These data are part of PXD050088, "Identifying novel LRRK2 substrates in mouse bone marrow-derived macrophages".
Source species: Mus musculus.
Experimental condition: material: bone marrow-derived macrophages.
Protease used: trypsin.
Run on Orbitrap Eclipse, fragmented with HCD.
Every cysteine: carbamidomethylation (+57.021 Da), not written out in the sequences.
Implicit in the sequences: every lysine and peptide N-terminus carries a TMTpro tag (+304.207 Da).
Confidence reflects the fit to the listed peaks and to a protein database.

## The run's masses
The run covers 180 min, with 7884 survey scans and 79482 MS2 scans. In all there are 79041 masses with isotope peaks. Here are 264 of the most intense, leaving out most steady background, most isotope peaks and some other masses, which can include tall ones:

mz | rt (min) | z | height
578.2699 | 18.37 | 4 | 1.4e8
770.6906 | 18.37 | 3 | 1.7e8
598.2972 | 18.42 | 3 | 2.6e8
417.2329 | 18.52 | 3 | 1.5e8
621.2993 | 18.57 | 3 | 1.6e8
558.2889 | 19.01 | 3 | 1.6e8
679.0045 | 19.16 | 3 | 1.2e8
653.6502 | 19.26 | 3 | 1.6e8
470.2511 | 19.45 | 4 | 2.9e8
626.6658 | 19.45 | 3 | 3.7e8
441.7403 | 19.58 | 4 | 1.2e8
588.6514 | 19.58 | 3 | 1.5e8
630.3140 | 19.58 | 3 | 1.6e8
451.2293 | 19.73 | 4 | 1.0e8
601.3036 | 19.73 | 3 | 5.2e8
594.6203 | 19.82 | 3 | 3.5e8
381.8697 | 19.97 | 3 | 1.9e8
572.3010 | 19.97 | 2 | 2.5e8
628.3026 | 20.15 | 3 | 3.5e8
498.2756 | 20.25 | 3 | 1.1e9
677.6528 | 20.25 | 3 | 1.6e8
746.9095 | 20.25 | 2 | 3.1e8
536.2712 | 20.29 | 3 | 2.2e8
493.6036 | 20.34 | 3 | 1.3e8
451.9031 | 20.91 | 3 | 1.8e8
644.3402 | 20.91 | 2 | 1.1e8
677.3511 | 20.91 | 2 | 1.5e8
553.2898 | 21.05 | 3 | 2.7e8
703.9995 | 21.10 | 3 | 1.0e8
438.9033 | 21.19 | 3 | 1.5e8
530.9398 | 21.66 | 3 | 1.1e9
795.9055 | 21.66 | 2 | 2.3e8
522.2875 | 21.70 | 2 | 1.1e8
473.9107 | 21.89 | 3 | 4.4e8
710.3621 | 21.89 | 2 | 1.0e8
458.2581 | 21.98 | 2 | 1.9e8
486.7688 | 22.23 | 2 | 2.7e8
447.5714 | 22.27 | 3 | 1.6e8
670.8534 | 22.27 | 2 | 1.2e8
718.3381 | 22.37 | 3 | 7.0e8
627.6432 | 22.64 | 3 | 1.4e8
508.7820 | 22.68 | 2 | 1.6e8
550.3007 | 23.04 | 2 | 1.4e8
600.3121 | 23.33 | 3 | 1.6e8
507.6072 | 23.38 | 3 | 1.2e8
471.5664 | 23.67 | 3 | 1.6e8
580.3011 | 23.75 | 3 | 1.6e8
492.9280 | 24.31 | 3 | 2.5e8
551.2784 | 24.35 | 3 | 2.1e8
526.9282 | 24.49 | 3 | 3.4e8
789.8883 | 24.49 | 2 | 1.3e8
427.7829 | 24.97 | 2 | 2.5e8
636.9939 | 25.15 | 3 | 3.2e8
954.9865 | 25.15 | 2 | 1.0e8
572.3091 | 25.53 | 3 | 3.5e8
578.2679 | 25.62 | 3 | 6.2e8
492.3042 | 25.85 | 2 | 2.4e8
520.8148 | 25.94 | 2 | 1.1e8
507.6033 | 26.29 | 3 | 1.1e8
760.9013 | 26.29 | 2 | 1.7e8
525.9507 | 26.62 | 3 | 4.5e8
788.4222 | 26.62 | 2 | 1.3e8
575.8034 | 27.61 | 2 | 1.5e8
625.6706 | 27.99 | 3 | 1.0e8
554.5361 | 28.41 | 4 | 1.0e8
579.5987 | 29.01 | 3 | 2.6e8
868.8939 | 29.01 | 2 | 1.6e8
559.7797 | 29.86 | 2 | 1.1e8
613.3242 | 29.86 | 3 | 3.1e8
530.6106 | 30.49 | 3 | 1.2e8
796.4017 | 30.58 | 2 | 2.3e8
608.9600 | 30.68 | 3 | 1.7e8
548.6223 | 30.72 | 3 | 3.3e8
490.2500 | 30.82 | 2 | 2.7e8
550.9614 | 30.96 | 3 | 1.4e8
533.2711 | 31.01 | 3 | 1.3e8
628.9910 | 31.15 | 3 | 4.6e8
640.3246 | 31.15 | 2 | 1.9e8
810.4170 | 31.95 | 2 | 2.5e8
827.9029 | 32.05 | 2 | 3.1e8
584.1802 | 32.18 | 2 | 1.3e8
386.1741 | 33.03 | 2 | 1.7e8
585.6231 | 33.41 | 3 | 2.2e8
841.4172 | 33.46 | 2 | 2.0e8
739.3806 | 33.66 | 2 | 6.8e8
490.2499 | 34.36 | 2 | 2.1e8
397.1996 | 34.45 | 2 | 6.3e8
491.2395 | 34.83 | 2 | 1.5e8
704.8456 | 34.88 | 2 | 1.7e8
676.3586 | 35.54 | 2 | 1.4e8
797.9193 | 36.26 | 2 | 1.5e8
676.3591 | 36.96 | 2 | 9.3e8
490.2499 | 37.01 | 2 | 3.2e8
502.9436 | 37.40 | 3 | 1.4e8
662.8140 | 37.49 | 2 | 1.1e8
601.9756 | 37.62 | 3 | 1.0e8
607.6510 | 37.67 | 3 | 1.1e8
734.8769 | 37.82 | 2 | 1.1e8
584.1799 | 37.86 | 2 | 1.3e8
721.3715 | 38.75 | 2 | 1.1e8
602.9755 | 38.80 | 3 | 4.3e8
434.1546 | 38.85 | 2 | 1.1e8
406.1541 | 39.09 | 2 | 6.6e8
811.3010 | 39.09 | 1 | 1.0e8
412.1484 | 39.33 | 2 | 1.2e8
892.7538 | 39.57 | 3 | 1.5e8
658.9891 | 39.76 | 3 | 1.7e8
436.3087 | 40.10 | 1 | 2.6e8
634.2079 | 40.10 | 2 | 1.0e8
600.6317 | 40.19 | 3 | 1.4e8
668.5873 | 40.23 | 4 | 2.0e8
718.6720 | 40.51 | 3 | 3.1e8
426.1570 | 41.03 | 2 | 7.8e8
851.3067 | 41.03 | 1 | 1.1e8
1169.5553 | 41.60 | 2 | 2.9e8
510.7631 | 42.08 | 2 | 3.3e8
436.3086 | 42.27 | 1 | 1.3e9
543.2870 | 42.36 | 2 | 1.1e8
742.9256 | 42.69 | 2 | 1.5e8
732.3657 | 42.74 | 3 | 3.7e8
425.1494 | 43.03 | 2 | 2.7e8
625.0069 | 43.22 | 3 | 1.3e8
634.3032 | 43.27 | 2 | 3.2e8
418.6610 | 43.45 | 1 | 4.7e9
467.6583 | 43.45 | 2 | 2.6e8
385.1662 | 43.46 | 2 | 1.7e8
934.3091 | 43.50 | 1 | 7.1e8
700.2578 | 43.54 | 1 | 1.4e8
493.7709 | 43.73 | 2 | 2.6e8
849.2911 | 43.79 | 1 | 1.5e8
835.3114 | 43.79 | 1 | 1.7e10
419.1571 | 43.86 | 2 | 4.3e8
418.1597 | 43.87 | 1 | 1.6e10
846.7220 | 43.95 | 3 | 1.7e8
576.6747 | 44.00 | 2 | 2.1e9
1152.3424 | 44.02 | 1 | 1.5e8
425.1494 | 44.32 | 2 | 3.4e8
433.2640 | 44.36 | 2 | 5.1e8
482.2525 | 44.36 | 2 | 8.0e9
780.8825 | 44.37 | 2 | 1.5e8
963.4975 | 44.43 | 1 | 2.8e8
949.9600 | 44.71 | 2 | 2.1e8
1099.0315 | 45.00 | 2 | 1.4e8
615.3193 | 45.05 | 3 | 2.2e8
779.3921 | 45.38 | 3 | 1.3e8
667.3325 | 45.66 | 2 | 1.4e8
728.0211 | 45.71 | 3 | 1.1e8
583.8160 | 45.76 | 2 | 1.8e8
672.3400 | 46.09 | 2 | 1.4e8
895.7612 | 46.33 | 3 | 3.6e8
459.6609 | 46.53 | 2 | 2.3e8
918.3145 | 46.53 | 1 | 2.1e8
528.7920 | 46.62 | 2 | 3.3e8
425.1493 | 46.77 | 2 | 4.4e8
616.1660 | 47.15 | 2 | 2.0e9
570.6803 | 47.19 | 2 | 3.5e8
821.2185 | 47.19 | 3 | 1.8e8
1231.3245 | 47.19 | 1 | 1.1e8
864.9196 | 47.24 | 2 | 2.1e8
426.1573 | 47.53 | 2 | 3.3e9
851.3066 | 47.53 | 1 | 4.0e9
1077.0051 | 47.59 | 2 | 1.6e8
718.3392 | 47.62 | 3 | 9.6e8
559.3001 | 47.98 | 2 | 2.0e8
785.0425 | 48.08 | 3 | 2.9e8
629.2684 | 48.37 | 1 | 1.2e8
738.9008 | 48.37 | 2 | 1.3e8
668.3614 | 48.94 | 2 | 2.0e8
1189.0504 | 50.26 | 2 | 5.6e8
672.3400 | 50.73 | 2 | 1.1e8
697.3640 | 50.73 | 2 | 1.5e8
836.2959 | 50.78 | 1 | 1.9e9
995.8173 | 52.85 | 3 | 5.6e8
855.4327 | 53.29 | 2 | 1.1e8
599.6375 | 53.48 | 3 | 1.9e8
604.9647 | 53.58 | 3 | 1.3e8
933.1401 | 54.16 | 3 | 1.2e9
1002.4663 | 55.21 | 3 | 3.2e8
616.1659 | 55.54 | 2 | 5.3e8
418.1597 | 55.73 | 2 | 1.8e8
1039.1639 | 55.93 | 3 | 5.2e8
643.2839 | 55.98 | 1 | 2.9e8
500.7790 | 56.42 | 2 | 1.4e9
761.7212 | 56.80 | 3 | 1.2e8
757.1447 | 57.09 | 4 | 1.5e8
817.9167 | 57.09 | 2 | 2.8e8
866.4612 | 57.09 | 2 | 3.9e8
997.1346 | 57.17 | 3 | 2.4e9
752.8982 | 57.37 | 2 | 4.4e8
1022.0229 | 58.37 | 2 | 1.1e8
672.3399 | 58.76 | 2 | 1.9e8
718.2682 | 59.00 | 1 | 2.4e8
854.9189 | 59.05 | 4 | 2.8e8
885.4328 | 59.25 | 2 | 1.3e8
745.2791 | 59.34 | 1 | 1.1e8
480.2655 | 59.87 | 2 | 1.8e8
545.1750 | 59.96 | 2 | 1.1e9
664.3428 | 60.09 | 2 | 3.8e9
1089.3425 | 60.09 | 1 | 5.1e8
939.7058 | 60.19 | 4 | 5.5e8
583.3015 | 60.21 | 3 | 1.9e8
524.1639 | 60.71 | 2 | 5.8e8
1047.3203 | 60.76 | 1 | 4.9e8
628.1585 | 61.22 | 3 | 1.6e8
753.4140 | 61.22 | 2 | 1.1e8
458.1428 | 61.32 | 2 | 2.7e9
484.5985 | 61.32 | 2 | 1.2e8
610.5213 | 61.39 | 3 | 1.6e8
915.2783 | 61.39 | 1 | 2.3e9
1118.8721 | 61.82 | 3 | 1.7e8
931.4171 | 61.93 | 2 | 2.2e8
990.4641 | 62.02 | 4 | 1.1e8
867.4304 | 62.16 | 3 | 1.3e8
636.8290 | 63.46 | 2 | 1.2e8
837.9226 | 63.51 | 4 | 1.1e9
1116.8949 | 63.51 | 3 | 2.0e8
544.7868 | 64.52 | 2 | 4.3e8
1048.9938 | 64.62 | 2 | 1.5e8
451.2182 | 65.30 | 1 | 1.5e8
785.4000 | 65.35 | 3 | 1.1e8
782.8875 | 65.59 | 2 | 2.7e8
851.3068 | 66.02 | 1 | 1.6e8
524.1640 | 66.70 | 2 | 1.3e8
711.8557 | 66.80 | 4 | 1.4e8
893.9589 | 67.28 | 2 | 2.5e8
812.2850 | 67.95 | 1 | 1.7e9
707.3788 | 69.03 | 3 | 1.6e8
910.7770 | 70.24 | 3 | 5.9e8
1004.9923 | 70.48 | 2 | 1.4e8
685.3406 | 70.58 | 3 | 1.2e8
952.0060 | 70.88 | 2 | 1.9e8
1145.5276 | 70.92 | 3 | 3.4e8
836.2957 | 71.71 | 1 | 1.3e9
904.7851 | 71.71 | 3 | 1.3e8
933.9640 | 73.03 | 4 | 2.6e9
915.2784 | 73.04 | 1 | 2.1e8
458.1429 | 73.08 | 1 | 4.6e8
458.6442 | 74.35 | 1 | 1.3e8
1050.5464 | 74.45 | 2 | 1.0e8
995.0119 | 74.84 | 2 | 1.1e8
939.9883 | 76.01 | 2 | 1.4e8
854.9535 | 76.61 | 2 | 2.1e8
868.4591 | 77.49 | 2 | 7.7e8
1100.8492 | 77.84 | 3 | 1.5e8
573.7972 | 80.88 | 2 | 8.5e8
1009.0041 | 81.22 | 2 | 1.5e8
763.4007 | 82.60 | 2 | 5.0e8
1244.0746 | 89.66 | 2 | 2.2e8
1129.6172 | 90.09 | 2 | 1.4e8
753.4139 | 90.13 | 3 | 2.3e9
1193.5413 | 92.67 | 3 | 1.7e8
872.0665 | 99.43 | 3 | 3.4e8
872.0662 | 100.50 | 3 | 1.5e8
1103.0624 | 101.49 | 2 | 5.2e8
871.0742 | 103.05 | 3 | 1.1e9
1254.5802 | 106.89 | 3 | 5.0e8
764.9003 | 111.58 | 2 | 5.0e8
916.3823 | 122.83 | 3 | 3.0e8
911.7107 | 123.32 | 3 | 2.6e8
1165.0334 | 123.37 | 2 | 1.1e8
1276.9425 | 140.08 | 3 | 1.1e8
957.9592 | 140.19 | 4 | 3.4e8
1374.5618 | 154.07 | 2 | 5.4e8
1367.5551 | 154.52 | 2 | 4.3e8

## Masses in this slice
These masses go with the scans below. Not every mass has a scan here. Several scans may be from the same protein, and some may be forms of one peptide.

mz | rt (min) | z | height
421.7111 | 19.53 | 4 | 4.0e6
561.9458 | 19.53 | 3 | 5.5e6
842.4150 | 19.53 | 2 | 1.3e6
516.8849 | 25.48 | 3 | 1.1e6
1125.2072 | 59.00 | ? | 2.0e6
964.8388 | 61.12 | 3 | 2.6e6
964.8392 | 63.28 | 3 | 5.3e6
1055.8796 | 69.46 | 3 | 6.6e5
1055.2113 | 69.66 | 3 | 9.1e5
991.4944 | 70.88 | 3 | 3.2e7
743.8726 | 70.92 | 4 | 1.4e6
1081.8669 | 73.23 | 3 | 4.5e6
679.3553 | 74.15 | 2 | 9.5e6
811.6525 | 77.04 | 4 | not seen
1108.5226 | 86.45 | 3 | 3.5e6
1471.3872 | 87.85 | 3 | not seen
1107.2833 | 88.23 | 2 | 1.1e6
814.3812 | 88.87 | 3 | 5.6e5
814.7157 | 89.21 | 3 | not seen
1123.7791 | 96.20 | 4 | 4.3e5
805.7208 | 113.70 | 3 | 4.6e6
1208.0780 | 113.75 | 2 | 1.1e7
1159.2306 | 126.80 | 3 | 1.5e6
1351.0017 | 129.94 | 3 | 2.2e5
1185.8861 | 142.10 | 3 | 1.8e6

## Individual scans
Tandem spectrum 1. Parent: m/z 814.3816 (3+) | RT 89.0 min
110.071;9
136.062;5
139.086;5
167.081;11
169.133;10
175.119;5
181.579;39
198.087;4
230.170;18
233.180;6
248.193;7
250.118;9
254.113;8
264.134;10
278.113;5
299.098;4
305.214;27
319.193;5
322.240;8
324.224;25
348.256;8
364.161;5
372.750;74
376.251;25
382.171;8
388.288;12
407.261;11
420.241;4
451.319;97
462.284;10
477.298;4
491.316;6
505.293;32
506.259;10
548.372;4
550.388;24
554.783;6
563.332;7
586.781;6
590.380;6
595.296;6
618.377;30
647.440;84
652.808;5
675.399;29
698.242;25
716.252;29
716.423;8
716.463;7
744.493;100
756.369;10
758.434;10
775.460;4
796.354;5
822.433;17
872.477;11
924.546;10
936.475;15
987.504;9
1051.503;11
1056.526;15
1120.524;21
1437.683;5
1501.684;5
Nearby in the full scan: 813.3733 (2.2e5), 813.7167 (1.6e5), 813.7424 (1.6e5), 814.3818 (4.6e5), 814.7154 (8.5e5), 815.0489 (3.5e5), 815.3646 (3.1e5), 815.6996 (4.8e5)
Peak annotations:
* 451.319 = y1
* 550.388 = y2
* 647.440 = y3
* 324.224 = y3^2
* 744.493 = y4
* 372.750 = y4^2
* 376.251 = b1
* 505.293 = b2
* 618.377 = b3
* 675.399 = b4
* 822.433 = b5
* 936.475 = b6
* 1051.503 = b7
* 407.261 = y5-H3PO4^2
* 554.783 = y7-H2O^2
* 563.332 = y8-H3PO4^2
* 758.434 = b5-CH4SO
* 872.477 = b6-CH4SO
* 987.504 = b7-CH4SO
* 1120.524 = b8-H3PO4
* 348.256 = a1
* 477.298 = a2
* 590.380 = a3
* 305.214 = whole tag
Proposed sequence: AELGM(ox)NDS(ph)PSQS(ph)PPVK (high)
Source protein: Acetyl-coenzyme A synthetase, cytoplasmic (Acss2, Q9QXG4)

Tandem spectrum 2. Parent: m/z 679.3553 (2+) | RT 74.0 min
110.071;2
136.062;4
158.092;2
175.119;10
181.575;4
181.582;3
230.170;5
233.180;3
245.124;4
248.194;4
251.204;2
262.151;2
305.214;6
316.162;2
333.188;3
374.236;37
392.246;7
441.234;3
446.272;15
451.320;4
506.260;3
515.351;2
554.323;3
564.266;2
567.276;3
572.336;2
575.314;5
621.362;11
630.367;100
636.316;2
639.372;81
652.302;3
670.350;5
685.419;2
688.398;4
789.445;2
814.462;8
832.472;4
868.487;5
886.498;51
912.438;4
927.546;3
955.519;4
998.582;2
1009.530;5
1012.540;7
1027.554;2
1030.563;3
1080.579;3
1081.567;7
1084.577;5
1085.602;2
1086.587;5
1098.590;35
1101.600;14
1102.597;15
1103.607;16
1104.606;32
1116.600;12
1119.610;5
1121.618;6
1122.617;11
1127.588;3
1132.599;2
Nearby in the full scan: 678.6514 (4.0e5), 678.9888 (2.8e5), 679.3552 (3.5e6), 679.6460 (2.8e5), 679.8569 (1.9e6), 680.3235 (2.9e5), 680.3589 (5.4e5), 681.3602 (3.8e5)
Peak annotations:
* 175.119 = y1
* 333.188 = y3
* 446.272 = y4
* 392.246 = b1
* 912.438 = b7
* 158.092 = y1-NH3
* 316.162 = y3-NH3
* 670.350 = precursor-H2O^2
* 305.214 = whole tag
Proposed sequence: SMSASSGLSAR (low)
Source protein: Serine/threonine-protein kinase MRCK alpha (Cdc42bpa, Q3UU96), if the peptide is right

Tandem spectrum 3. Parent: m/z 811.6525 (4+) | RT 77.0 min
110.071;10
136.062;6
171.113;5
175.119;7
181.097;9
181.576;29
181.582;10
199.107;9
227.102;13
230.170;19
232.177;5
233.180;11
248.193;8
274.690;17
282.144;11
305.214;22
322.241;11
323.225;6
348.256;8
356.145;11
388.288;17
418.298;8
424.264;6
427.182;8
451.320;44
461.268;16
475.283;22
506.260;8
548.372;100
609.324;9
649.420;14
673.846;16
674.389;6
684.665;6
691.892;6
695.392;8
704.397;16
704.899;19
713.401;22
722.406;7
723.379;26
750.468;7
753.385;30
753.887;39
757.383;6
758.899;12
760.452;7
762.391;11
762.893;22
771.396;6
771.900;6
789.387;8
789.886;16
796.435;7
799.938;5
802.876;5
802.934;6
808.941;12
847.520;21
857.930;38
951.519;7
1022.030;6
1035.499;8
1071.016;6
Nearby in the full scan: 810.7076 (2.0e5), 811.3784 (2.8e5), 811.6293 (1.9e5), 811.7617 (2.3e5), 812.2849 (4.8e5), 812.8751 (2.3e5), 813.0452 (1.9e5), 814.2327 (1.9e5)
Peak annotations:
* 451.320 = y1
* 548.372 = y2
* 274.690 = y2^2
* 649.420 = y3
* 750.468 = y4
* 847.520 = y5
* 424.264 = y5^2
* 609.324 = b5^2
* 673.846 = b6^2
* 723.379 = b7^2
* 758.899 = b8^2
* 771.900 = y12-H2O^2
* 461.268 = b2-H3PO4
* 674.389 = b7-H3PO4^2
* 857.930 = b10-H3PO4^2
* 1035.499 = b13-H3PO4^2
* 1071.016 = b14-H3PO4^2
* 356.145 = int EPE
* 427.182 = int PEEA
* 305.214 = whole tag
Proposed sequence: SS(ph)PKEEVAS(ph)EPEEAASPTTPK (high); alternatively S(ph)SPKEEVAS(ph)EPEEAASPTTPK (very low)
These differ only in where the modification sits.
Source protein: Nucleolar protein 56 (Nop56, Q9D6Z1)

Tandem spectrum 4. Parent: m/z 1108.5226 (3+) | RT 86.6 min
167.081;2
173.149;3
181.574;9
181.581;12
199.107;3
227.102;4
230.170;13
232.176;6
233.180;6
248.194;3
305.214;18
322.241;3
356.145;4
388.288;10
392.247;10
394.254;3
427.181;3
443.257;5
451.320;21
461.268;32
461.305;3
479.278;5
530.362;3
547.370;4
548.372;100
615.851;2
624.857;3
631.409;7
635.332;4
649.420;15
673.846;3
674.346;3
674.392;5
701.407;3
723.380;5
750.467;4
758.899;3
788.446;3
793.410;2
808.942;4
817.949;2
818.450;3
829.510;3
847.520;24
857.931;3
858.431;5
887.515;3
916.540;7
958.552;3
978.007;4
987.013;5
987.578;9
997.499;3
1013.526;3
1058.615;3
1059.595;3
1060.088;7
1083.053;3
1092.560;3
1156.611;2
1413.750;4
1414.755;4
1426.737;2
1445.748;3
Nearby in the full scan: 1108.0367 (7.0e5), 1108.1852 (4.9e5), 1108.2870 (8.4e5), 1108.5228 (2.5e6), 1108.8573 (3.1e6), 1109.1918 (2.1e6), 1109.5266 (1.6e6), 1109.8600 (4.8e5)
Against scan 3, the neutral mass is about 79.97 Da heavier. The peaks in common include scan 3's b6^2, b7^2, b8^2, y1, y2, y3, y4 and y5.
Peak annotations:
* 451.320 = y1
* 548.372 = y2
* 649.420 = y3
* 750.467 = y4
* 847.520 = y5
* 392.247 = b1
* 673.846 = b6^2
* 1445.748 = b7
* 723.380 = b7^2
* 758.899 = b8^2
* 530.362 = y2-H2O
* 631.409 = y3-H2O
* 829.510 = y5-H2O
* 916.540 = y6-H3PO4
* 997.499 = y6-NH3
* 987.578 = y7-H3PO4
* 1058.615 = y8-H3PO4
* 1413.750 = y11-H3PO4
* 461.268 = b2-H3PO4
* 624.857 = b6-H3PO4^2
* 674.392 = b7-H3PO4^2
* 793.410 = b9-H3PO4^2
* 857.931 = b10-H3PO4^2
* 199.107 = int PT
* 227.102 = int EP
* 356.145 = int EPE
* 427.181 = int PEEA
* 788.446 = int PKEE
* 887.515 = int PKEEV
* 958.552 = int PKEEVA
* 305.214 = whole tag
* 674.346 = b6^2 M+1
* 858.431 = b10-H3PO4^2 M+1
* 1414.755 = y11-H3PO4 M+1
Proposed sequence: SS(ph)PKEEVAS(ph)EPEEAAS(ph)PTTPK (moderate)
Source protein: Nucleolar protein 56 (Nop56, Q9D6Z1), if the peptide is right

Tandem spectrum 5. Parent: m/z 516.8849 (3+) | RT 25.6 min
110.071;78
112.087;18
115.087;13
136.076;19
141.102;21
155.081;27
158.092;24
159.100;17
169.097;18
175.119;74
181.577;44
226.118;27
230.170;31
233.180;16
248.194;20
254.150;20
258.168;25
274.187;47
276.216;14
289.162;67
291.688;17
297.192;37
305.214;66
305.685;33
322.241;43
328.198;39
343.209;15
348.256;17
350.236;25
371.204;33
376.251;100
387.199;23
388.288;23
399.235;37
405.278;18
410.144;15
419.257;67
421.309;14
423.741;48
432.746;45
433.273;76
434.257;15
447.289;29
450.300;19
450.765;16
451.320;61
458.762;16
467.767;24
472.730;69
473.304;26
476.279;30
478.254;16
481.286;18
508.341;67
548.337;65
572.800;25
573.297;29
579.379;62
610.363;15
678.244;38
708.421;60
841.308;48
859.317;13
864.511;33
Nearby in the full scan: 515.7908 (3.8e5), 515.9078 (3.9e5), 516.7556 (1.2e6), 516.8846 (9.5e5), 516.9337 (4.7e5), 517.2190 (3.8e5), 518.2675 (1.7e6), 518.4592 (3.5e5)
Peak annotations:
* 175.119 = y1
* 376.251 = b1
* 473.304 = b2
* 610.363 = b3
* 305.685 = b3^2
* 158.092 = y1-NH3
* 678.244 = y5-H3PO4
* 841.308 = y6-H3PO4
* 348.256 = a1
* 110.071 = imm. H
* 112.087 = imm. R-NH3
* 136.076 = imm. Y
* 305.214 = whole tag
Proposed sequence: APHYNS(ph)CCR (very high)
Source protein: Sodium channel modifier 1 (Scnm1, Q8K136)

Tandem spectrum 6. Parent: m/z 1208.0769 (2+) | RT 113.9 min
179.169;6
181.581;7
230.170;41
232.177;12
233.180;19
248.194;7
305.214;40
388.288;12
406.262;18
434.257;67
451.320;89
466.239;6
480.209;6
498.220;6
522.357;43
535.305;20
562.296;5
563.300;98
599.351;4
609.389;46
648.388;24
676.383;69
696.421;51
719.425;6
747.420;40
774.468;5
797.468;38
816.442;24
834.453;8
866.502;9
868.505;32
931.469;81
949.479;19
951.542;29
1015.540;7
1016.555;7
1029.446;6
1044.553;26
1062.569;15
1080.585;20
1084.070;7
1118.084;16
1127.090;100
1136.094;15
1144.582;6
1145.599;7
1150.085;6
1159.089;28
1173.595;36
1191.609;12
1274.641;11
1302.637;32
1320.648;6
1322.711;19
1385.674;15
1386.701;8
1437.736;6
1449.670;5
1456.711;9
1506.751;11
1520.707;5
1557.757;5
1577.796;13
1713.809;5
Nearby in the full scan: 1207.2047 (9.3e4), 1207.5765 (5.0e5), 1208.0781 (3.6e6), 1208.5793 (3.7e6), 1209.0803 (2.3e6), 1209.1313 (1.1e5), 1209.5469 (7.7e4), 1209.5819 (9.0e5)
Peak annotations:
* 451.320 = y1
* 522.357 = y2
* 609.389 = y3
* 696.421 = y4
* 797.468 = y5
* 868.505 = y6
* 1015.540 = y7
* 1144.582 = y8
* 1386.701 = y10
* 434.257 = b1
* 563.300 = b2
* 676.383 = b3
* 747.420 = b4
* 1029.446 = b6
* 951.542 = y7-CH4SO
* 1080.585 = y8-CH4SO
* 1322.711 = y10-CH4SO
* 1437.736 = y11-CH4SO
* 816.442 = b5-H3PO4
* 931.469 = b6-H3PO4
* 1044.553 = b7-H3PO4
* 1173.595 = b8-H3PO4
* 1302.637 = b9-H3PO4
* 1449.670 = b10-H3PO4
* 1520.707 = b11-H3PO4
* 406.262 = a1
* 535.305 = a2
* 648.388 = a3
* 719.425 = a4
* 1159.089 = precursor-H3PO4^2
* 305.214 = whole tag
Proposed sequence: EELAS(ph)DLEEM(ox)ATSSAK (very high)
Source protein: Nucleolar protein 56 (Nop56, Q9D6Z1)

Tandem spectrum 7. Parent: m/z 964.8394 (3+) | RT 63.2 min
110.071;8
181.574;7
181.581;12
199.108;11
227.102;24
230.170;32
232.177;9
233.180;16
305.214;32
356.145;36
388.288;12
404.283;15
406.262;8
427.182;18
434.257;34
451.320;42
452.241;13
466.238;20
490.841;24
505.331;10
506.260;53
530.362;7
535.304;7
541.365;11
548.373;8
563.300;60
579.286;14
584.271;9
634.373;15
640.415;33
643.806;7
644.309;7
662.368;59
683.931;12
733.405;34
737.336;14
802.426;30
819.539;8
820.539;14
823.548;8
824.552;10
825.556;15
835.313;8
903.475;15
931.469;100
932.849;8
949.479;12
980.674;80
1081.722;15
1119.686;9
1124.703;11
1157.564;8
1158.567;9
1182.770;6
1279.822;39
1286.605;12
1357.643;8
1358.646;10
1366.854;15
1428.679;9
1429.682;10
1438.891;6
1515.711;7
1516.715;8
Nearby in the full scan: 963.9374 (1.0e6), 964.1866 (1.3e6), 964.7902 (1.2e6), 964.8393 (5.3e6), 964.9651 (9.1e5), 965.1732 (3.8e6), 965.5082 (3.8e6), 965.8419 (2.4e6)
Peak annotations:
* 451.320 = y1
* 980.674 = y3
* 490.841 = y3^2
* 1081.722 = y4
* 541.365 = y4^2
* 1182.770 = y5
* 1279.822 = y6
* 640.415 = y6^2
* 1366.854 = y7
* 683.931 = y7^2
* 434.257 = b1
* 563.300 = b2
* 662.368 = b3
* 733.405 = b4
* 802.426 = b5-H3PO4
* 931.469 = b6-H3PO4
* 1157.564 = b8-H3PO4
* 1286.605 = b9-H3PO4
* 1357.643 = b10-H3PO4
* 1428.679 = b11-H3PO4
* 1515.711 = b12-H3PO4
* 406.262 = a1
* 535.304 = a2
* 634.373 = a3
* 199.108 = int PT
* 227.102 = int EP
* 356.145 = int EPE
* 427.182 = int PEEA
* 530.362 = int PK
* 305.214 = whole tag
* 1158.567 = b8-H3PO4 M+1
* 1358.646 = b10-H3PO4 M+1
* 1429.682 = b11-H3PO4 M+1
* 1516.715 = b12-H3PO4 M+1
Proposed sequence: EEVAS(ph)EPEEAASPTTPKK (very high)
Source protein: Nucleolar protein 56 (Nop56, Q9D6Z1)

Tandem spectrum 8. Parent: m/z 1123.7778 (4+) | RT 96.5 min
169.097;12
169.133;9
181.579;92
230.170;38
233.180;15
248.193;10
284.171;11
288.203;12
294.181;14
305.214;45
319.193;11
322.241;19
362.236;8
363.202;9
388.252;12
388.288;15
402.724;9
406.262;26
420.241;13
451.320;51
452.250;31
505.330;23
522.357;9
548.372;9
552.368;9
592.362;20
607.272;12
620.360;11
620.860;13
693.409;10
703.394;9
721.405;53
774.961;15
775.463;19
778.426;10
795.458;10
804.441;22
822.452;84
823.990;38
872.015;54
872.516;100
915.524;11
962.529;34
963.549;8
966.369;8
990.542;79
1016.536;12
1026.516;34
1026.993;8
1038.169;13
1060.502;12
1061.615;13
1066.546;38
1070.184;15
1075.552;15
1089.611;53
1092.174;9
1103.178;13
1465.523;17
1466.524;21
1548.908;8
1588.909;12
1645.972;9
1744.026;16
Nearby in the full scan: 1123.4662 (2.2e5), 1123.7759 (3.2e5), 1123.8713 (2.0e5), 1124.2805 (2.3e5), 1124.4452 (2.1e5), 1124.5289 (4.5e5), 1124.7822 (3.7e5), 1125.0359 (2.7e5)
Peak annotations:
* 451.320 = y1
* 552.368 = y2
* 915.524 = y5
* 620.360 = y8^2
* 1548.908 = y11
* 774.961 = y11^2
* 1645.972 = y12
* 872.015 = y13^2
* 962.529 = y14^2
* 406.262 = b1
* 505.330 = b2
* 592.362 = b3
* 721.405 = b4
* 822.452 = b5
* 990.542 = b7
* 1089.611 = b8
* 703.394 = b4-H2O
* 804.441 = b5-H2O
* 693.409 = a4
* 1061.615 = a8
* 294.181 = int VPP
* 305.214 = whole tag
* 620.860 = y8^2 M+1
* 775.463 = y11^2 M+1
* 872.516 = y13^2 M+1
Proposed sequence: TVSETPAVPPVS(ph)EDEDDDDDAT(ph)PPPVIAPRPEHTK (high)
Source protein: a variant or close relative of Serine/threonine-protein kinase PAK 1 (Pak1, O88643)

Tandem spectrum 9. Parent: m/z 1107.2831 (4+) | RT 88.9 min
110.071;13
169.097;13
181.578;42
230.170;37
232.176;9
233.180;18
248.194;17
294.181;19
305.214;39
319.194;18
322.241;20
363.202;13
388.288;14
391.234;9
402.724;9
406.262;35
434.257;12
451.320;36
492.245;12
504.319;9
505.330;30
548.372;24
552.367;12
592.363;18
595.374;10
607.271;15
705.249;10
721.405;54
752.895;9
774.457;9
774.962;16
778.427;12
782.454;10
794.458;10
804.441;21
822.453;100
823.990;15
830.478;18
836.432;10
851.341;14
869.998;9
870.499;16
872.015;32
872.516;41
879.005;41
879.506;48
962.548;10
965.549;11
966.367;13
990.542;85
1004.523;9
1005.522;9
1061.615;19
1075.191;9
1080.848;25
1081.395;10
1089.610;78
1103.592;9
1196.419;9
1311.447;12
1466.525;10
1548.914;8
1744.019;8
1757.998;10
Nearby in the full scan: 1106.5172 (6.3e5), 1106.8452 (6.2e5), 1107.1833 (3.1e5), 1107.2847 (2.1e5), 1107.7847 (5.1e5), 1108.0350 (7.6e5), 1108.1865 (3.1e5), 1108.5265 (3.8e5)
Peak annotations:
* 451.320 = y1
* 552.367 = y2
* 1548.914 = y11
* 774.962 = y11^2
* 872.015 = y13^2
* 721.405 = b4
* 592.363 = a3
* 110.071 = imm. H
* 305.214 = whole tag
* 872.516 = y13^2 M+1
Proposed sequence: VSETPAVPPVSEDDEDDDDDAT(ph)PPPVIAPRPEHTK (very low); alternatively VSETPAVPPVS(ph)EDDEDDDDDATPPPVIAPRPEHTK (very low)
These differ only in where the modification sits.
Source protein: Serine/threonine-protein kinase PAK 1 (Pak1, O88643), if the peptide is right

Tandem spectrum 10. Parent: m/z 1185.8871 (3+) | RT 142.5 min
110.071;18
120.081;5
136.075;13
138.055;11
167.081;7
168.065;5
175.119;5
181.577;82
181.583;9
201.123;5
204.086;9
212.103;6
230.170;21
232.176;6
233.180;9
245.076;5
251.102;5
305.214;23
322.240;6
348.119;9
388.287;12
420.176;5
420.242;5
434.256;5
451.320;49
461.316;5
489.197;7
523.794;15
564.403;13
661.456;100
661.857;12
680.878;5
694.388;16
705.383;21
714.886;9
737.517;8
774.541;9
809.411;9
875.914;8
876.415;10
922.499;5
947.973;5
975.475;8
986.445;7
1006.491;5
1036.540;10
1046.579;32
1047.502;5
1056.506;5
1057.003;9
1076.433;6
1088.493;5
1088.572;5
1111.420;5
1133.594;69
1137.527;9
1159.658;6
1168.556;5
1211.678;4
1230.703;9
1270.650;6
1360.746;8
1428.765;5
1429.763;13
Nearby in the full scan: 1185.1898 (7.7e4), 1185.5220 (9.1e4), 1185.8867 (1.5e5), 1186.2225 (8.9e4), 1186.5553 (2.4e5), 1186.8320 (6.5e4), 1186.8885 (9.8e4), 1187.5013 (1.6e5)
Peak annotations:
* 451.320 = y1
* 564.403 = y2
* 661.456 = y3
* 774.541 = y4
* 461.316 = b1
* 705.383 = b3
* 1046.579 = b6
* 523.794 = b6^2
* 1159.658 = b7
* 1230.703 = b8
* 1428.765 = b10-H3PO4
* 714.886 = b10-H3PO4^2
* 305.214 = whole tag
Proposed sequence: REDLLDLAES(ph)PNAS(ph)DTECGDEIPLK (low); alternatively REDLLDLAES(ph)PNASDT(ph)ECGDEIPLK (very low)
These differ only in where the modification sits.
Source protein: GRAM domain-containing protein 4 (Gramd4, Q8CB44)

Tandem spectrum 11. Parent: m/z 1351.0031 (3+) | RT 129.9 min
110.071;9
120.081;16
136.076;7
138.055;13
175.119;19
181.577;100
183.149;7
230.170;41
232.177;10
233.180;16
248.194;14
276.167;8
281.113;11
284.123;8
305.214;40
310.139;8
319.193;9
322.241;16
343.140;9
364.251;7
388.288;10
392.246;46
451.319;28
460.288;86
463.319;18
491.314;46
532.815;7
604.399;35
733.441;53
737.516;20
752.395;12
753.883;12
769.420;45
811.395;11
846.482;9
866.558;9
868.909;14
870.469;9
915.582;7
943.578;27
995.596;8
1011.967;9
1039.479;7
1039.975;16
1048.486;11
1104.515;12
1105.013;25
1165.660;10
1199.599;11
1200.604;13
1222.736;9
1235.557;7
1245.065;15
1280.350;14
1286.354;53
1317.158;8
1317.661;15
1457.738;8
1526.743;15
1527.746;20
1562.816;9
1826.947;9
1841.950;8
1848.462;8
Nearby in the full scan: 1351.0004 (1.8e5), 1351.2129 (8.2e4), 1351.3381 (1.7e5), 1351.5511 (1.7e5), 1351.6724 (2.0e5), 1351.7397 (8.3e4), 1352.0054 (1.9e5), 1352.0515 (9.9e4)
Peak annotations:
* 175.119 = y1
* 276.167 = y2
* 460.288 = y4
* 769.420 = y7
* 870.469 = y8
* 1199.599 = y11
* 1526.743 = y14
* 392.246 = b1
* 491.314 = b2
* 604.399 = b3
* 733.441 = b4
* 943.578 = b6
* 752.395 = y7-NH3
* 1317.158 = y25-H3PO4^2
* 1222.736 = b9-H3PO4
* 846.482 = b13-H3PO4^2
* 364.251 = a1
* 463.319 = a2
* 915.582 = a6
* 284.123 = int PDA
* 310.139 = int PPD
* 305.214 = whole tag
* 1200.604 = y11 M+1
* 1317.661 = y25-H3PO4^2 M+1
* 1527.746 = y14 M+1
Proposed sequence: SVIEPLPVT(ph)PTRDVATSPIS(ph)PTENNTTPPDALTR (low); alternatively SVIEPLPVT(ph)PTRDVATS(ph)PISPTENNTTPPDALTR (very low); alternatively SVIEPLPVT(ph)PTRDVAT(ph)SPISPTENNTTPPDALTR (very low)
These differ only in where the modification sits.
Source protein: Serine/threonine-protein kinase PAK 1 (Pak1, O88643)

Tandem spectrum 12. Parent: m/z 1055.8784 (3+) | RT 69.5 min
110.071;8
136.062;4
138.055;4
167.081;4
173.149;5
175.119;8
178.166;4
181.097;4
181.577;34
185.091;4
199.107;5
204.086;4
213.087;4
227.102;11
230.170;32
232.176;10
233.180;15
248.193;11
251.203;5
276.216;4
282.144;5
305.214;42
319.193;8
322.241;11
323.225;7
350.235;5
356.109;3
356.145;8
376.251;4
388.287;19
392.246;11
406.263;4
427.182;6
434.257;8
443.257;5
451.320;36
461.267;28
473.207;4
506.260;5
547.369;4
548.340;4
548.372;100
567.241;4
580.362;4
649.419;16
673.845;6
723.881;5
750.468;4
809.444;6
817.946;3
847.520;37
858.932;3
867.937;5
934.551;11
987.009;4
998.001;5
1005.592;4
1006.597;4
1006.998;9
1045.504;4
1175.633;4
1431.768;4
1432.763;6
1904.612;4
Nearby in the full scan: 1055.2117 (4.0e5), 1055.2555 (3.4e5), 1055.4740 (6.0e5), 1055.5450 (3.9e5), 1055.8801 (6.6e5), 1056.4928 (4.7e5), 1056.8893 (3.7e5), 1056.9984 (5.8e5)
Peak annotations:
* 451.320 = y1
* 548.372 = y2
* 649.419 = y3
* 750.468 = y4
* 847.520 = y5
* 934.551 = y6
* 1005.592 = y7
* 1431.768 = y11
* 392.246 = b1
* 673.845 = b6^2
* 461.267 = b2-H3PO4
* 817.946 = b10-H3PO4^2
* 356.145 = int EPE
* 427.182 = int PEEA
* 305.214 = whole tag
* 1006.597 = y7 M+1
* 1432.763 = y11 M+1
Proposed sequence: SS(ph)PKEEVASEPEEAASPTTPK selected as M+2 (high)
Source protein: Nucleolar protein 56 (Nop56, Q9D6Z1)

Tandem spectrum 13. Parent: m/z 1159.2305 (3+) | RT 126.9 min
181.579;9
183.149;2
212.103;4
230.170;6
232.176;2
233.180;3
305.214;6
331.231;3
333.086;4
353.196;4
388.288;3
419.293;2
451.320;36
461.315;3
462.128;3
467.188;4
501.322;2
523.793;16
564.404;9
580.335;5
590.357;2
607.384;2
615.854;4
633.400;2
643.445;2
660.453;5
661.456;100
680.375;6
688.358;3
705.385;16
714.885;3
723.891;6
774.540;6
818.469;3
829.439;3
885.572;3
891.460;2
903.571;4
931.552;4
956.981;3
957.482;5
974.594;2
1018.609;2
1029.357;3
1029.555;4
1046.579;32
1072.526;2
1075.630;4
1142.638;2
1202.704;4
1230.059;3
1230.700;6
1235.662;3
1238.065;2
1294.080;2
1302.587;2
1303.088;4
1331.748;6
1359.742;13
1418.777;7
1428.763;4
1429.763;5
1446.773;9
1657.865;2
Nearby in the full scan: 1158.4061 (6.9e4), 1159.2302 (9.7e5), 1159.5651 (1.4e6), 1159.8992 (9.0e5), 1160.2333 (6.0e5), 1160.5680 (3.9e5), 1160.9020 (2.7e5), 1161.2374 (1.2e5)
Peak annotations:
* 451.320 = y1
* 564.404 = y2
* 661.456 = y3
* 331.231 = y3^2
* 774.540 = y4
* 1018.609 = y6
* 1075.630 = y7
* 1235.662 = y8
* 461.315 = b1
* 590.357 = b2
* 705.385 = b3
* 353.196 = b3^2
* 818.469 = b4
* 931.552 = b5
* 1046.579 = b6
* 523.793 = b6^2
* 580.335 = b7^2
* 1230.700 = b8
* 615.854 = b8^2
* 1359.742 = b9
* 680.375 = b9^2
* 1446.773 = b10
* 723.891 = b10^2
* 1657.865 = b12
* 829.439 = b12^2
* 643.445 = y3-H2O
* 885.572 = y5-H2O
* 688.358 = b3-NH3
* 1029.555 = b6-NH3
* 1142.638 = b7-NH3
* 1428.763 = b10-H2O
* 714.885 = b10-H2O^2
* 956.981 = b15-H3PO4^2
* 1238.065 = b20-H3PO4^2
* 1302.587 = b21-H3PO4^2
* 1202.704 = a8
* 1331.748 = a9
* 1418.777 = a10
* 212.103 = int PN
* 333.086 = int CGD
* 462.128 = int ECGD
* 305.214 = whole tag
* 957.482 = b15-H3PO4^2 M+1
* 1303.088 = b21-H3PO4^2 M+1
* 1429.763 = b10-H2O M+1
Proposed sequence: REDLLDLAESPNAS(ph)DTECGDEIPLK (high); alternatively REDLLDLAESPNASDT(ph)ECGDEIPLK (very low)
These differ only in where the modification sits.
Source protein: GRAM domain-containing protein 4 (Gramd4, Q8CB44)

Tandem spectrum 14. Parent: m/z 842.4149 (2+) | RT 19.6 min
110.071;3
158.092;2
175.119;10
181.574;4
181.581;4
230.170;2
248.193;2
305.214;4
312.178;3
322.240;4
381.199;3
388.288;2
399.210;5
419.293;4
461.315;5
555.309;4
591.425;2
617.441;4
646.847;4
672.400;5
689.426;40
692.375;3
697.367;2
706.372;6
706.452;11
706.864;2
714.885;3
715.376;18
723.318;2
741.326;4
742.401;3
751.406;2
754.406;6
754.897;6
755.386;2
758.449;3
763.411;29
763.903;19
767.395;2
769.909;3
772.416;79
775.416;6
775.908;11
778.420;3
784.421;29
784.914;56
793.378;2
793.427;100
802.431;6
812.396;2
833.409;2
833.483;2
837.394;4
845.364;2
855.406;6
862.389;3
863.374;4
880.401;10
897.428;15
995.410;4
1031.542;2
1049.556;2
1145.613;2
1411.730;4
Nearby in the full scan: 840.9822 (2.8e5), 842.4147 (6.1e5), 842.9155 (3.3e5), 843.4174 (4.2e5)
Peak annotations:
* 175.119 = y1
* 312.178 = y2
* 399.210 = y3
* 555.309 = y4
* 995.410 = y8
* 461.315 = b1
* 689.426 = b3
* 158.092 = y1-NH3
* 381.199 = y3-H2O
* 897.428 = y8-H3PO4
* 672.400 = b3-NH3
* 758.449 = b4-H2O
* 1031.542 = b7-H3PO4
* 1411.730 = b10-H3PO4
* 706.372 = b10-H3PO4^2
* 793.427 = precursor-H3PO4^2
* 833.409 = precursor-H2O^2
* 110.071 = imm. H
* 305.214 = whole tag
Proposed sequence: RLDSS(ph)GERSHR (low); alternatively RLDS(ph)SGERSHR (very low); alternatively RLDSSGERS(ph)HR (very low)
These differ only in where the modification sits.
Source protein: E3 ubiquitin-protein ligase HECTD1 (Hectd1, Q69ZR2)

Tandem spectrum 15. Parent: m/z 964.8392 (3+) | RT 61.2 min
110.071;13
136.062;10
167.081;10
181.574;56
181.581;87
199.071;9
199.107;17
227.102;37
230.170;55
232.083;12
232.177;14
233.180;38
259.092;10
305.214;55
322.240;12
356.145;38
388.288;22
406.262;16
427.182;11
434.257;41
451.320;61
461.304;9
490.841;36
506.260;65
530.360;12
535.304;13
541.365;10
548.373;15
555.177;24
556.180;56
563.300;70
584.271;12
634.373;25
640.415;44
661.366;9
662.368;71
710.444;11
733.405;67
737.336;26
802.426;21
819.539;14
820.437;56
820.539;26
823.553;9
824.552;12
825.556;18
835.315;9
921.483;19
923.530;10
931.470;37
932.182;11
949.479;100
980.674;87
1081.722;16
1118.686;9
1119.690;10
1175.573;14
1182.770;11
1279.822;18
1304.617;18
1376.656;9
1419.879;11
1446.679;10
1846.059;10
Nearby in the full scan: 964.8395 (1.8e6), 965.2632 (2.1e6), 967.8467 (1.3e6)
The same precursor as scan 7, but 2 min earlier. A modification may sit on another residue here, which would move the fragments between the two sites. Shared peaks include scan 7's y1, y3, y3^2, y4, y4^2, y5, y6 and y6^2.
Peak annotations:
* 451.320 = y1
* 980.674 = y3
* 490.841 = y3^2
* 1081.722 = y4
* 541.365 = y4^2
* 1182.770 = y5
* 1279.822 = y6
* 640.415 = y6^2
* 434.257 = b1
* 563.300 = b2
* 662.368 = b3
* 733.405 = b4
* 820.437 = b5
* 949.479 = b6
* 1175.573 = b8
* 1304.617 = b9
* 1446.679 = b11
* 1419.879 = y8-H3PO4
* 710.444 = y8-H3PO4^2
* 1846.059 = y12-H3PO4
* 923.530 = y12-H3PO4^2
* 802.426 = b5-H2O
* 931.470 = b6-H2O
* 406.262 = a1
* 535.304 = a2
* 634.373 = a3
* 921.483 = a6
* 932.182 = precursor-H3PO4^3
* 199.107 = int PT
* 227.102 = int EP
* 259.092 = int EE
* 356.145 = int EPE
* 427.182 = int PEEA
* 530.360 = int PK
* 305.214 = whole tag
Proposed sequence: EEVASEPEEAAS(ph)PTTPKK (very high)
Source protein: Nucleolar protein 56 (Nop56, Q9D6Z1)

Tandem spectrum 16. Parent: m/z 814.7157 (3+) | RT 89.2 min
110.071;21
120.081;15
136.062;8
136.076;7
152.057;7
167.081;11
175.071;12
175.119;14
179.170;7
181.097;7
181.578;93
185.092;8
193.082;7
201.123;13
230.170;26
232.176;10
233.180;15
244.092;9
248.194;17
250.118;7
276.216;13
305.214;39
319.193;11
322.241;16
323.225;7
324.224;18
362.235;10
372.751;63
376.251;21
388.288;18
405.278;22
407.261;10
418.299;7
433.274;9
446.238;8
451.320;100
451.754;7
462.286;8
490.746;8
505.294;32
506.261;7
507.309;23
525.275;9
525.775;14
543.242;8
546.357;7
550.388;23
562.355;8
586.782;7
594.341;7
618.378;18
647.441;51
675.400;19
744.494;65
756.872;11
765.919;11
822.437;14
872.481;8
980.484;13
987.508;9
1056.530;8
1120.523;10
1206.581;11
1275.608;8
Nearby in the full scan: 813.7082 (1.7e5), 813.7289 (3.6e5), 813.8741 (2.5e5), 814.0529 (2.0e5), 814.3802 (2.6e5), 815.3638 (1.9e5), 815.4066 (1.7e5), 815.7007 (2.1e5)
Peak annotations:
* 451.320 = y1
* 550.388 = y2
* 647.441 = y3
* 324.224 = y3^2
* 744.494 = y4
* 372.751 = y4^2
* 376.251 = b1
* 505.294 = b2
* 618.378 = b3
* 675.400 = b4
* 822.437 = b5
* 407.261 = y5-H3PO4^2
* 872.481 = b6-CH4SO
* 987.508 = b7-CH4SO
* 1120.523 = b8-H3PO4
* 167.081 = int PS-H2O
* 185.092 = int PS
* 305.214 = whole tag
Proposed sequence: AELGM(ox)NDS(ph)PSQS(ph)PPVK selected as M+1 (high); alternatively AELGM(ox)NDS(ph)PS(ph)QSPPVK selected as M+1 (very low); alternatively AELGM(ox)NDSPS(ph)QS(ph)PPVK selected as M+1 (very low)
These differ only in where the modification sits.
Source protein: Acetyl-coenzyme A synthetase, cytoplasmic (Acss2, Q9QXG4)

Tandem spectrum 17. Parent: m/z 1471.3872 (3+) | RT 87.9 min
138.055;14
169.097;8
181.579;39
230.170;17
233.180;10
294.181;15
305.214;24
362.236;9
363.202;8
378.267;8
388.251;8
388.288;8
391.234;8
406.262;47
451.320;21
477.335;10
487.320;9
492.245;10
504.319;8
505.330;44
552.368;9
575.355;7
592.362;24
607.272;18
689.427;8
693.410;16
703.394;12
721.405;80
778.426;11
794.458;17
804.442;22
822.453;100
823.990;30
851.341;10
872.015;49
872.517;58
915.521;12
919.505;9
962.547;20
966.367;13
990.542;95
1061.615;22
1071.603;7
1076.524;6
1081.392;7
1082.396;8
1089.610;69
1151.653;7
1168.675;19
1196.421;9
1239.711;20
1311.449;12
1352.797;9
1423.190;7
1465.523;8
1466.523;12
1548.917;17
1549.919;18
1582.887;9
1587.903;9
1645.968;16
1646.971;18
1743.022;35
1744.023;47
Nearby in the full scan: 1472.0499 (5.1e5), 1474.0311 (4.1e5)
Relative to scan 8, the neutral mass is about 79.94 Da lighter. Shared peaks include scan 8's b7, b8, y1, y2, y5, y11, y12 and y13^2.
Peak annotations:
* 451.320 = y1
* 552.368 = y2
* 689.427 = y3
* 915.521 = y5
* 1168.675 = y7
* 1239.711 = y8
* 1352.797 = y9
* 1548.917 = y11
* 1645.968 = y12
* 1743.022 = y13
* 872.015 = y13^2
* 406.262 = b1
* 505.330 = b2
* 592.362 = b3
* 721.405 = b4
* 822.453 = b5
* 919.505 = b6
* 990.542 = b7
* 1089.610 = b8
* 1151.653 = y7-NH3
* 487.320 = b2-H2O
* 703.394 = b4-H2O
* 804.442 = b5-H2O
* 378.267 = a1
* 477.335 = a2
* 693.410 = a4
* 794.458 = a5
* 962.547 = a7
* 1061.615 = a8
* 169.097 = int PA
* 294.181 = int VPP
* 391.234 = int PPPV
* 504.319 = int PPPVI
* 575.355 = int PPPVIA
* 305.214 = whole tag
* 872.517 = y13^2 M+1
* 1549.919 = y11 M+1
* 1646.971 = y12 M+1
* 1744.023 = y13 M+1
Proposed sequence: TVSETPAVPPVSEDEDDDDDAT(ph)PPPVIAPRPEHTK (low); alternatively TVSETPAVPPVS(ph)EDEDDDDDATPPPVIAPRPEHTK (low)
These differ only in where the modification sits.
Source protein: a variant or close relative of Serine/threonine-protein kinase PAK 1 (Pak1, O88643)

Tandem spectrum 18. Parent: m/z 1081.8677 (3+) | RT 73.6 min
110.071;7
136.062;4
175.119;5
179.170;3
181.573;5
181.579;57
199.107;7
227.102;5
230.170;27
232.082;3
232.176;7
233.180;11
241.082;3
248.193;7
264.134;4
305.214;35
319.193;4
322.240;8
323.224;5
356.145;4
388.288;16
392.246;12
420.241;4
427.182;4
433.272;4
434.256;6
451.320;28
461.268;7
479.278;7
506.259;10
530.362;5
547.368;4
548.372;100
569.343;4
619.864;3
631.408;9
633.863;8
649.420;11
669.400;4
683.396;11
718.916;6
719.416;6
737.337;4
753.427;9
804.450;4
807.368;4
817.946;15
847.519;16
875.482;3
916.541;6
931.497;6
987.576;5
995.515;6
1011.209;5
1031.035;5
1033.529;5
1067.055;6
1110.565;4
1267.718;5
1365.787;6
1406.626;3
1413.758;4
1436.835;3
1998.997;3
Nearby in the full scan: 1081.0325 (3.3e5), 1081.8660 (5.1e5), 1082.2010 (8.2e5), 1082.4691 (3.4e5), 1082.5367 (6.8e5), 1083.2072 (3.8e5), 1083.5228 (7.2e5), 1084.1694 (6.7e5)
Same neutral mass as scan 3, in a different charge state, but 3 min earlier. A modification may sit on another residue here, which would move the fragments between the two sites. The peaks in common include that scan's y1, y2, y3 and y5.
Peak annotations:
* 451.320 = y1
* 548.372 = y2
* 649.420 = y3
* 847.519 = y5
* 392.246 = b1
* 479.278 = b2
* 569.343 = b5^2
* 633.863 = b6^2
* 1365.787 = b7
* 683.396 = b7^2
* 1436.835 = b8
* 718.916 = b8^2
* 530.362 = y2-H2O
* 631.408 = y3-H2O
* 916.541 = y6-H3PO4
* 987.576 = y7-H3PO4
* 1413.758 = y11-H3PO4
* 461.268 = b2-H2O
* 753.427 = b9-H3PO4^2
* 817.946 = b10-H3PO4^2
* 995.515 = b13-H3PO4^2
* 1031.035 = b14-H3PO4^2
* 199.107 = int PT
* 227.102 = int EP
* 356.145 = int EPE
* 427.182 = int PEEA
* 305.214 = whole tag
* 719.416 = b8^2 M+1
Proposed sequence: SSPKEEVAS(ph)EPEEAAS(ph)PTTPK (very high)
Source protein: Nucleolar protein 56 (Nop56, Q9D6Z1)

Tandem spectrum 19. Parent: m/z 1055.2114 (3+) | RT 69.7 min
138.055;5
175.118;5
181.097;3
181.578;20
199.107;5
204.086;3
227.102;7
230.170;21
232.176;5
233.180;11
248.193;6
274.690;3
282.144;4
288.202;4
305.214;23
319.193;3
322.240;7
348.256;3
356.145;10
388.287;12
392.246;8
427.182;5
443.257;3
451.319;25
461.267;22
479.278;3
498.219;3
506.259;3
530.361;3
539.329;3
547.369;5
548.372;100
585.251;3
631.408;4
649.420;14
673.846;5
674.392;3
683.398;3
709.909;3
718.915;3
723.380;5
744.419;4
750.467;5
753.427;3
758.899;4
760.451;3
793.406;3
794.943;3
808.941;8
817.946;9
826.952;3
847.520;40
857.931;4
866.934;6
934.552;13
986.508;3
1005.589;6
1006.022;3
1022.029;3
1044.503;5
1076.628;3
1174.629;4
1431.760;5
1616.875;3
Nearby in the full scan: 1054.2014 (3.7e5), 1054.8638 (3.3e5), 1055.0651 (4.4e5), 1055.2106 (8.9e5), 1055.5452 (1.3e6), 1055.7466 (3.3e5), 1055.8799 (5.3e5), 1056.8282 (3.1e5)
Relative to scan 3, the neutral mass is about 79.97 Da lighter. Recurring here: that scan's b7^2, b8^2, y1, y2, y2^2, y3, y4 and y5.
Peak annotations:
* 451.319 = y1
* 548.372 = y2
* 274.690 = y2^2
* 649.420 = y3
* 750.467 = y4
* 847.520 = y5
* 934.552 = y6
* 1005.589 = y7
* 1076.628 = y8
* 1431.760 = y11
* 392.246 = b1
* 673.846 = b6^2
* 723.380 = b7^2
* 758.899 = b8^2
* 866.934 = b10^2
* 1044.503 = b13^2
* 530.361 = y2-H2O
* 631.408 = y3-H2O
* 461.267 = b2-H3PO4
* 674.392 = b7-H3PO4^2
* 709.909 = b8-H3PO4^2
* 753.427 = b9-H3PO4^2
* 793.406 = b9-H2O^2
* 817.946 = b10-H3PO4^2
* 857.931 = b10-H2O^2
* 181.097 = int PT-H2O
* 199.107 = int PT
* 227.102 = int EP
* 356.145 = int EPE
* 427.182 = int PEEA
* 498.219 = int PEEAA
* 585.251 = int PEEAAS
* 305.214 = whole tag
Proposed sequence: SS(ph)PKEEVASEPEEAASPTTPK (very high)
Source protein: Nucleolar protein 56 (Nop56, Q9D6Z1)

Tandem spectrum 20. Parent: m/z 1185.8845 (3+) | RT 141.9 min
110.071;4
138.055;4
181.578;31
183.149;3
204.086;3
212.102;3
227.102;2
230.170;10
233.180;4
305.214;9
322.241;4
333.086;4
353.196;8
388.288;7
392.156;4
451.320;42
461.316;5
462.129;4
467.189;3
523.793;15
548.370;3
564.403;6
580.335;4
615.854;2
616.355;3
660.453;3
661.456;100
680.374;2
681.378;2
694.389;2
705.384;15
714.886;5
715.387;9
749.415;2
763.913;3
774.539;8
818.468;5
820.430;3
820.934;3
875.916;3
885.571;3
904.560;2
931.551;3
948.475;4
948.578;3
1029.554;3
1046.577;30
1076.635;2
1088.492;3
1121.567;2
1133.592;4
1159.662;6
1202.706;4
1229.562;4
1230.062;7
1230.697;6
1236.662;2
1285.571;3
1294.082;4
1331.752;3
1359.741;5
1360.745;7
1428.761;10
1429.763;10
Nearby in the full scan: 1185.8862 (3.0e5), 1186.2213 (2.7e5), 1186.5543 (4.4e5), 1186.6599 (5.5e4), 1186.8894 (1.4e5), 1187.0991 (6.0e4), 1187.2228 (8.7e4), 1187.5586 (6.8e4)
Compared with scan 13, the neutral mass is about 79.96 Da heavier. The peaks in common include scan 13's b8, b8^2, b9, b9^2, y1, y2, y3 and y4.
Peak annotations:
* 451.320 = y1
* 564.403 = y2
* 661.456 = y3
* 774.539 = y4
* 461.316 = b1
* 705.384 = b3
* 353.196 = b3^2
* 818.468 = b4
* 931.551 = b5
* 1046.577 = b6
* 523.793 = b6^2
* 1159.662 = b7
* 580.335 = b7^2
* 1230.697 = b8
* 615.854 = b8^2
* 1359.741 = b9
* 680.374 = b9^2
* 885.571 = y5-H2O
* 1029.554 = b6-NH3
* 1428.761 = b10-H3PO4
* 714.886 = b10-H3PO4^2
* 820.430 = b12-H3PO4^2
* 1202.706 = a8
* 1331.752 = a9
* 212.102 = int PN
* 333.086 = int CGD
* 462.129 = int ECGD
* 305.214 = whole tag
* 616.355 = b8^2 M+1
* 715.387 = b10-H3PO4^2 M+1
* 820.934 = b12-H3PO4^2 M+1
* 1360.745 = b9 M+1
* 1429.763 = b10-H3PO4 M+1
Proposed sequence: REDLLDLAES(ph)PNAS(ph)DTECGDEIPLK (low); alternatively REDLLDLAES(ph)PNASDT(ph)ECGDEIPLK (low)
These differ only in where the modification sits.
Source protein: GRAM domain-containing protein 4 (Gramd4, Q8CB44)

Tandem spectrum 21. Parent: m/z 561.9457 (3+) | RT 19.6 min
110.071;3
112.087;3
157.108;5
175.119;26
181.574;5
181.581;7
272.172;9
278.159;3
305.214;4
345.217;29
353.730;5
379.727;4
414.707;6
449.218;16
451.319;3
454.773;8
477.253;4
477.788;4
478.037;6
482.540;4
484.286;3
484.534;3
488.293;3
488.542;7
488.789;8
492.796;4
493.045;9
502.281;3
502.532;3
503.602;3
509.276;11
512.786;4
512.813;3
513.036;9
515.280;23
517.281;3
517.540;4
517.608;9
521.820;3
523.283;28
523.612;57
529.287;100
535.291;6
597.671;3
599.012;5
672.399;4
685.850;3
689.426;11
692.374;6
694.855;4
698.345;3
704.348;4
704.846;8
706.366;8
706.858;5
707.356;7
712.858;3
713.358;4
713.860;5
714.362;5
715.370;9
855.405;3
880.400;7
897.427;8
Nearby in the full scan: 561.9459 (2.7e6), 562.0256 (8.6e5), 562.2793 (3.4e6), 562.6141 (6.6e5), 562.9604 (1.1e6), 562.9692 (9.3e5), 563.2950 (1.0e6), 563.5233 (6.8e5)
Peak annotations:
* 175.119 = y1
* 278.159 = y4^2
* 414.707 = y7^2
* 689.426 = b3
* 345.217 = b3^2
* 157.108 = y1-H2O
* 897.427 = y8-H3PO4
* 449.218 = y8-H3PO4^2
* 672.399 = b3-NH3
* 379.727 = b4-H3PO4^2
* 706.366 = b10-H3PO4^2
* 529.287 = precursor-H3PO4^3
* 110.071 = imm. H
* 112.087 = imm. R-NH3
* 305.214 = whole tag
Proposed sequence: RLDS(ph)SGERSHR (high)
Source protein: E3 ubiquitin-protein ligase HECTD1 (Hectd1, Q69ZR2)

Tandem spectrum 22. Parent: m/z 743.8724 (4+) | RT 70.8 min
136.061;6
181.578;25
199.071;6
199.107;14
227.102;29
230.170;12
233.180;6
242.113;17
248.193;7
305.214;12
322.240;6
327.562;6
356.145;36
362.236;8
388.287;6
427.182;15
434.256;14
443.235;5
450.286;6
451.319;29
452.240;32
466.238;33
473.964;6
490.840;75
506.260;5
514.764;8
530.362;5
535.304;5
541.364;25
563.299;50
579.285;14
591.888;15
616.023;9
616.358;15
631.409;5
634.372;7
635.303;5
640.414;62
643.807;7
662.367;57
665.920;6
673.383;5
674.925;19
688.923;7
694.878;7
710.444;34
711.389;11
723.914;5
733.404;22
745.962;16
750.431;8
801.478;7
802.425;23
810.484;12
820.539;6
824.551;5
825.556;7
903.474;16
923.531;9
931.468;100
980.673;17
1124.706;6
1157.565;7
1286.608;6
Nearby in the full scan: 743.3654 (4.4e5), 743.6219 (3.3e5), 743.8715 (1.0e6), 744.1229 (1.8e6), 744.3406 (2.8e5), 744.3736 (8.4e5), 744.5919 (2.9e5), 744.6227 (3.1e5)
Relative to scan 7, the neutral mass is about 79.96 Da heavier. Recurring here: scan 7's b2, b3, b4, y1, y3, y3^2, y4^2 and y6^2. Shifted by that mass, divided by the ion's charge: scan 7's y7^2 to 723.914.
Peak annotations:
* 451.319 = y1
* 980.673 = y3
* 490.840 = y3^2
* 327.562 = y3^3
* 541.364 = y4^2
* 591.888 = y5^2
* 640.414 = y6^2
* 723.914 = y7^2
* 434.256 = b1
* 563.299 = b2
* 662.367 = b3
* 733.404 = b4
* 631.409 = y6-H2O^2
* 674.925 = y7-H3PO4^2
* 710.444 = y8-H3PO4^2
* 750.431 = y8-H2O^2
* 745.962 = y9-H3PO4^2
* 810.484 = y10-H3PO4^2
* 923.531 = y12-H3PO4^2
* 802.425 = b5-H3PO4
* 931.468 = b6-H3PO4
* 1157.565 = b8-H3PO4
* 1286.608 = b9-H3PO4
* 535.304 = a2
* 634.372 = a3
* 199.107 = int PT
* 227.102 = int EP
* 356.145 = int EPE
* 427.182 = int PEEA
* 530.362 = int PK
* 305.214 = whole tag
Proposed sequence: EEVAS(ph)EPEEAAS(ph)PTTPKK (very high)
Source protein: Nucleolar protein 56 (Nop56, Q9D6Z1)

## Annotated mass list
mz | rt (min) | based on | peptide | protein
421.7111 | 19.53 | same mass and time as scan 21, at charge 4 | RLDS(ph)SGERSHR | Hectd1
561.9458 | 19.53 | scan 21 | RLDS(ph)SGERSHR | Hectd1
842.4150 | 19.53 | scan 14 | RLDSS(ph)GERSHR (site uncertain) | Hectd1
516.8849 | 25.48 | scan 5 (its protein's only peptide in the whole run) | APHYNS(ph)CCR | Scnm1 (rests on one peptide)
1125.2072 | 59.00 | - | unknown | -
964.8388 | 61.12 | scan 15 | EEVASEPEEAAS(ph)PTTPKK | Nop56
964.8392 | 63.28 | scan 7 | EEVAS(ph)EPEEAASPTTPKK | Nop56
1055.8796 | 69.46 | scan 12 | SS(ph)PKEEVASEPEEAASPTTPK selected as M+2 | Nop56
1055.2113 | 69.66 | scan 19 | SS(ph)PKEEVASEPEEAASPTTPK | Nop56
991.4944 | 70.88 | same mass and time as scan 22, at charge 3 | EEVAS(ph)EPEEAAS(ph)PTTPKK | Nop56
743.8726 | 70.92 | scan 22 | EEVAS(ph)EPEEAAS(ph)PTTPKK | Nop56
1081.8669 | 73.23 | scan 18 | SSPKEEVAS(ph)EPEEAAS(ph)PTTPK | Nop56
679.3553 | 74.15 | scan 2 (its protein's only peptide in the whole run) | SMSASSGLSAR (uncertain) | Cdc42bpa, if the peptide is right (rests on one peptide)
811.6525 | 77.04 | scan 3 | SS(ph)PKEEVAS(ph)EPEEAASPTTPK (site uncertain) | Nop56
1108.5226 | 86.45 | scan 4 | SS(ph)PKEEVAS(ph)EPEEAAS(ph)PTTPK (uncertain) | Nop56, if the peptide is right
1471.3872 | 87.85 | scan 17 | TVSETPAVPPVSEDEDDDDDAT(ph)PPPVIAPRPEHTK (site uncertain) | a variant or close relative of Pak1
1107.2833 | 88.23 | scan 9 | VSETPAVPPVSEDDEDDDDDAT(ph)PPPVIAPRPEHTK (only a guess) | Pak1, if the peptide is right
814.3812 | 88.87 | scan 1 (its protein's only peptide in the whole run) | AELGM(ox)NDS(ph)PSQS(ph)PPVK | Acss2 (rests on one peptide)
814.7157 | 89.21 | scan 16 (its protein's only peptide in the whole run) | AELGM(ox)NDS(ph)PSQS(ph)PPVK selected as M+1 (site uncertain) | Acss2 (rests on one peptide)
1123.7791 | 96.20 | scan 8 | TVSETPAVPPVS(ph)EDEDDDDDAT(ph)PPPVIAPRPEHTK | a variant or close relative of Pak1
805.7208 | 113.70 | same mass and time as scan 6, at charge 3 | EELAS(ph)DLEEM(ox)ATSSAK | Nop56
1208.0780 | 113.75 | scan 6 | EELAS(ph)DLEEM(ox)ATSSAK | Nop56
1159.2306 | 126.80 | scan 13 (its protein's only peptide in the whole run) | REDLLDLAESPNAS(ph)DTECGDEIPLK (site uncertain) | Gramd4 (rests on one peptide)
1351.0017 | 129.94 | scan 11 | SVIEPLPVT(ph)PTRDVATSPIS(ph)PTENNTTPPDALTR (site uncertain) | Pak1
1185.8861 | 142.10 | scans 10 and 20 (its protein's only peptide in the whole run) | REDLLDLAES(ph)PNAS(ph)DTECGDEIPLK (site uncertain) | Gramd4 (rests on one peptide)

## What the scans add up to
- Scans 3, 6, 7, 12, 15, 18, 19 and 22: 3 peptides of Nucleolar protein 56 (Nop56, Q9D6Z1). These scans cover residues 509-524 and 528-549 of its 580 residues. Scan 4 may belong here too.
- Scans 8, 11 and 17: 2 peptides of Serine/threonine-protein kinase PAK 1 (Pak1, O88643) or of its close relatives. Scan 9 may belong here too.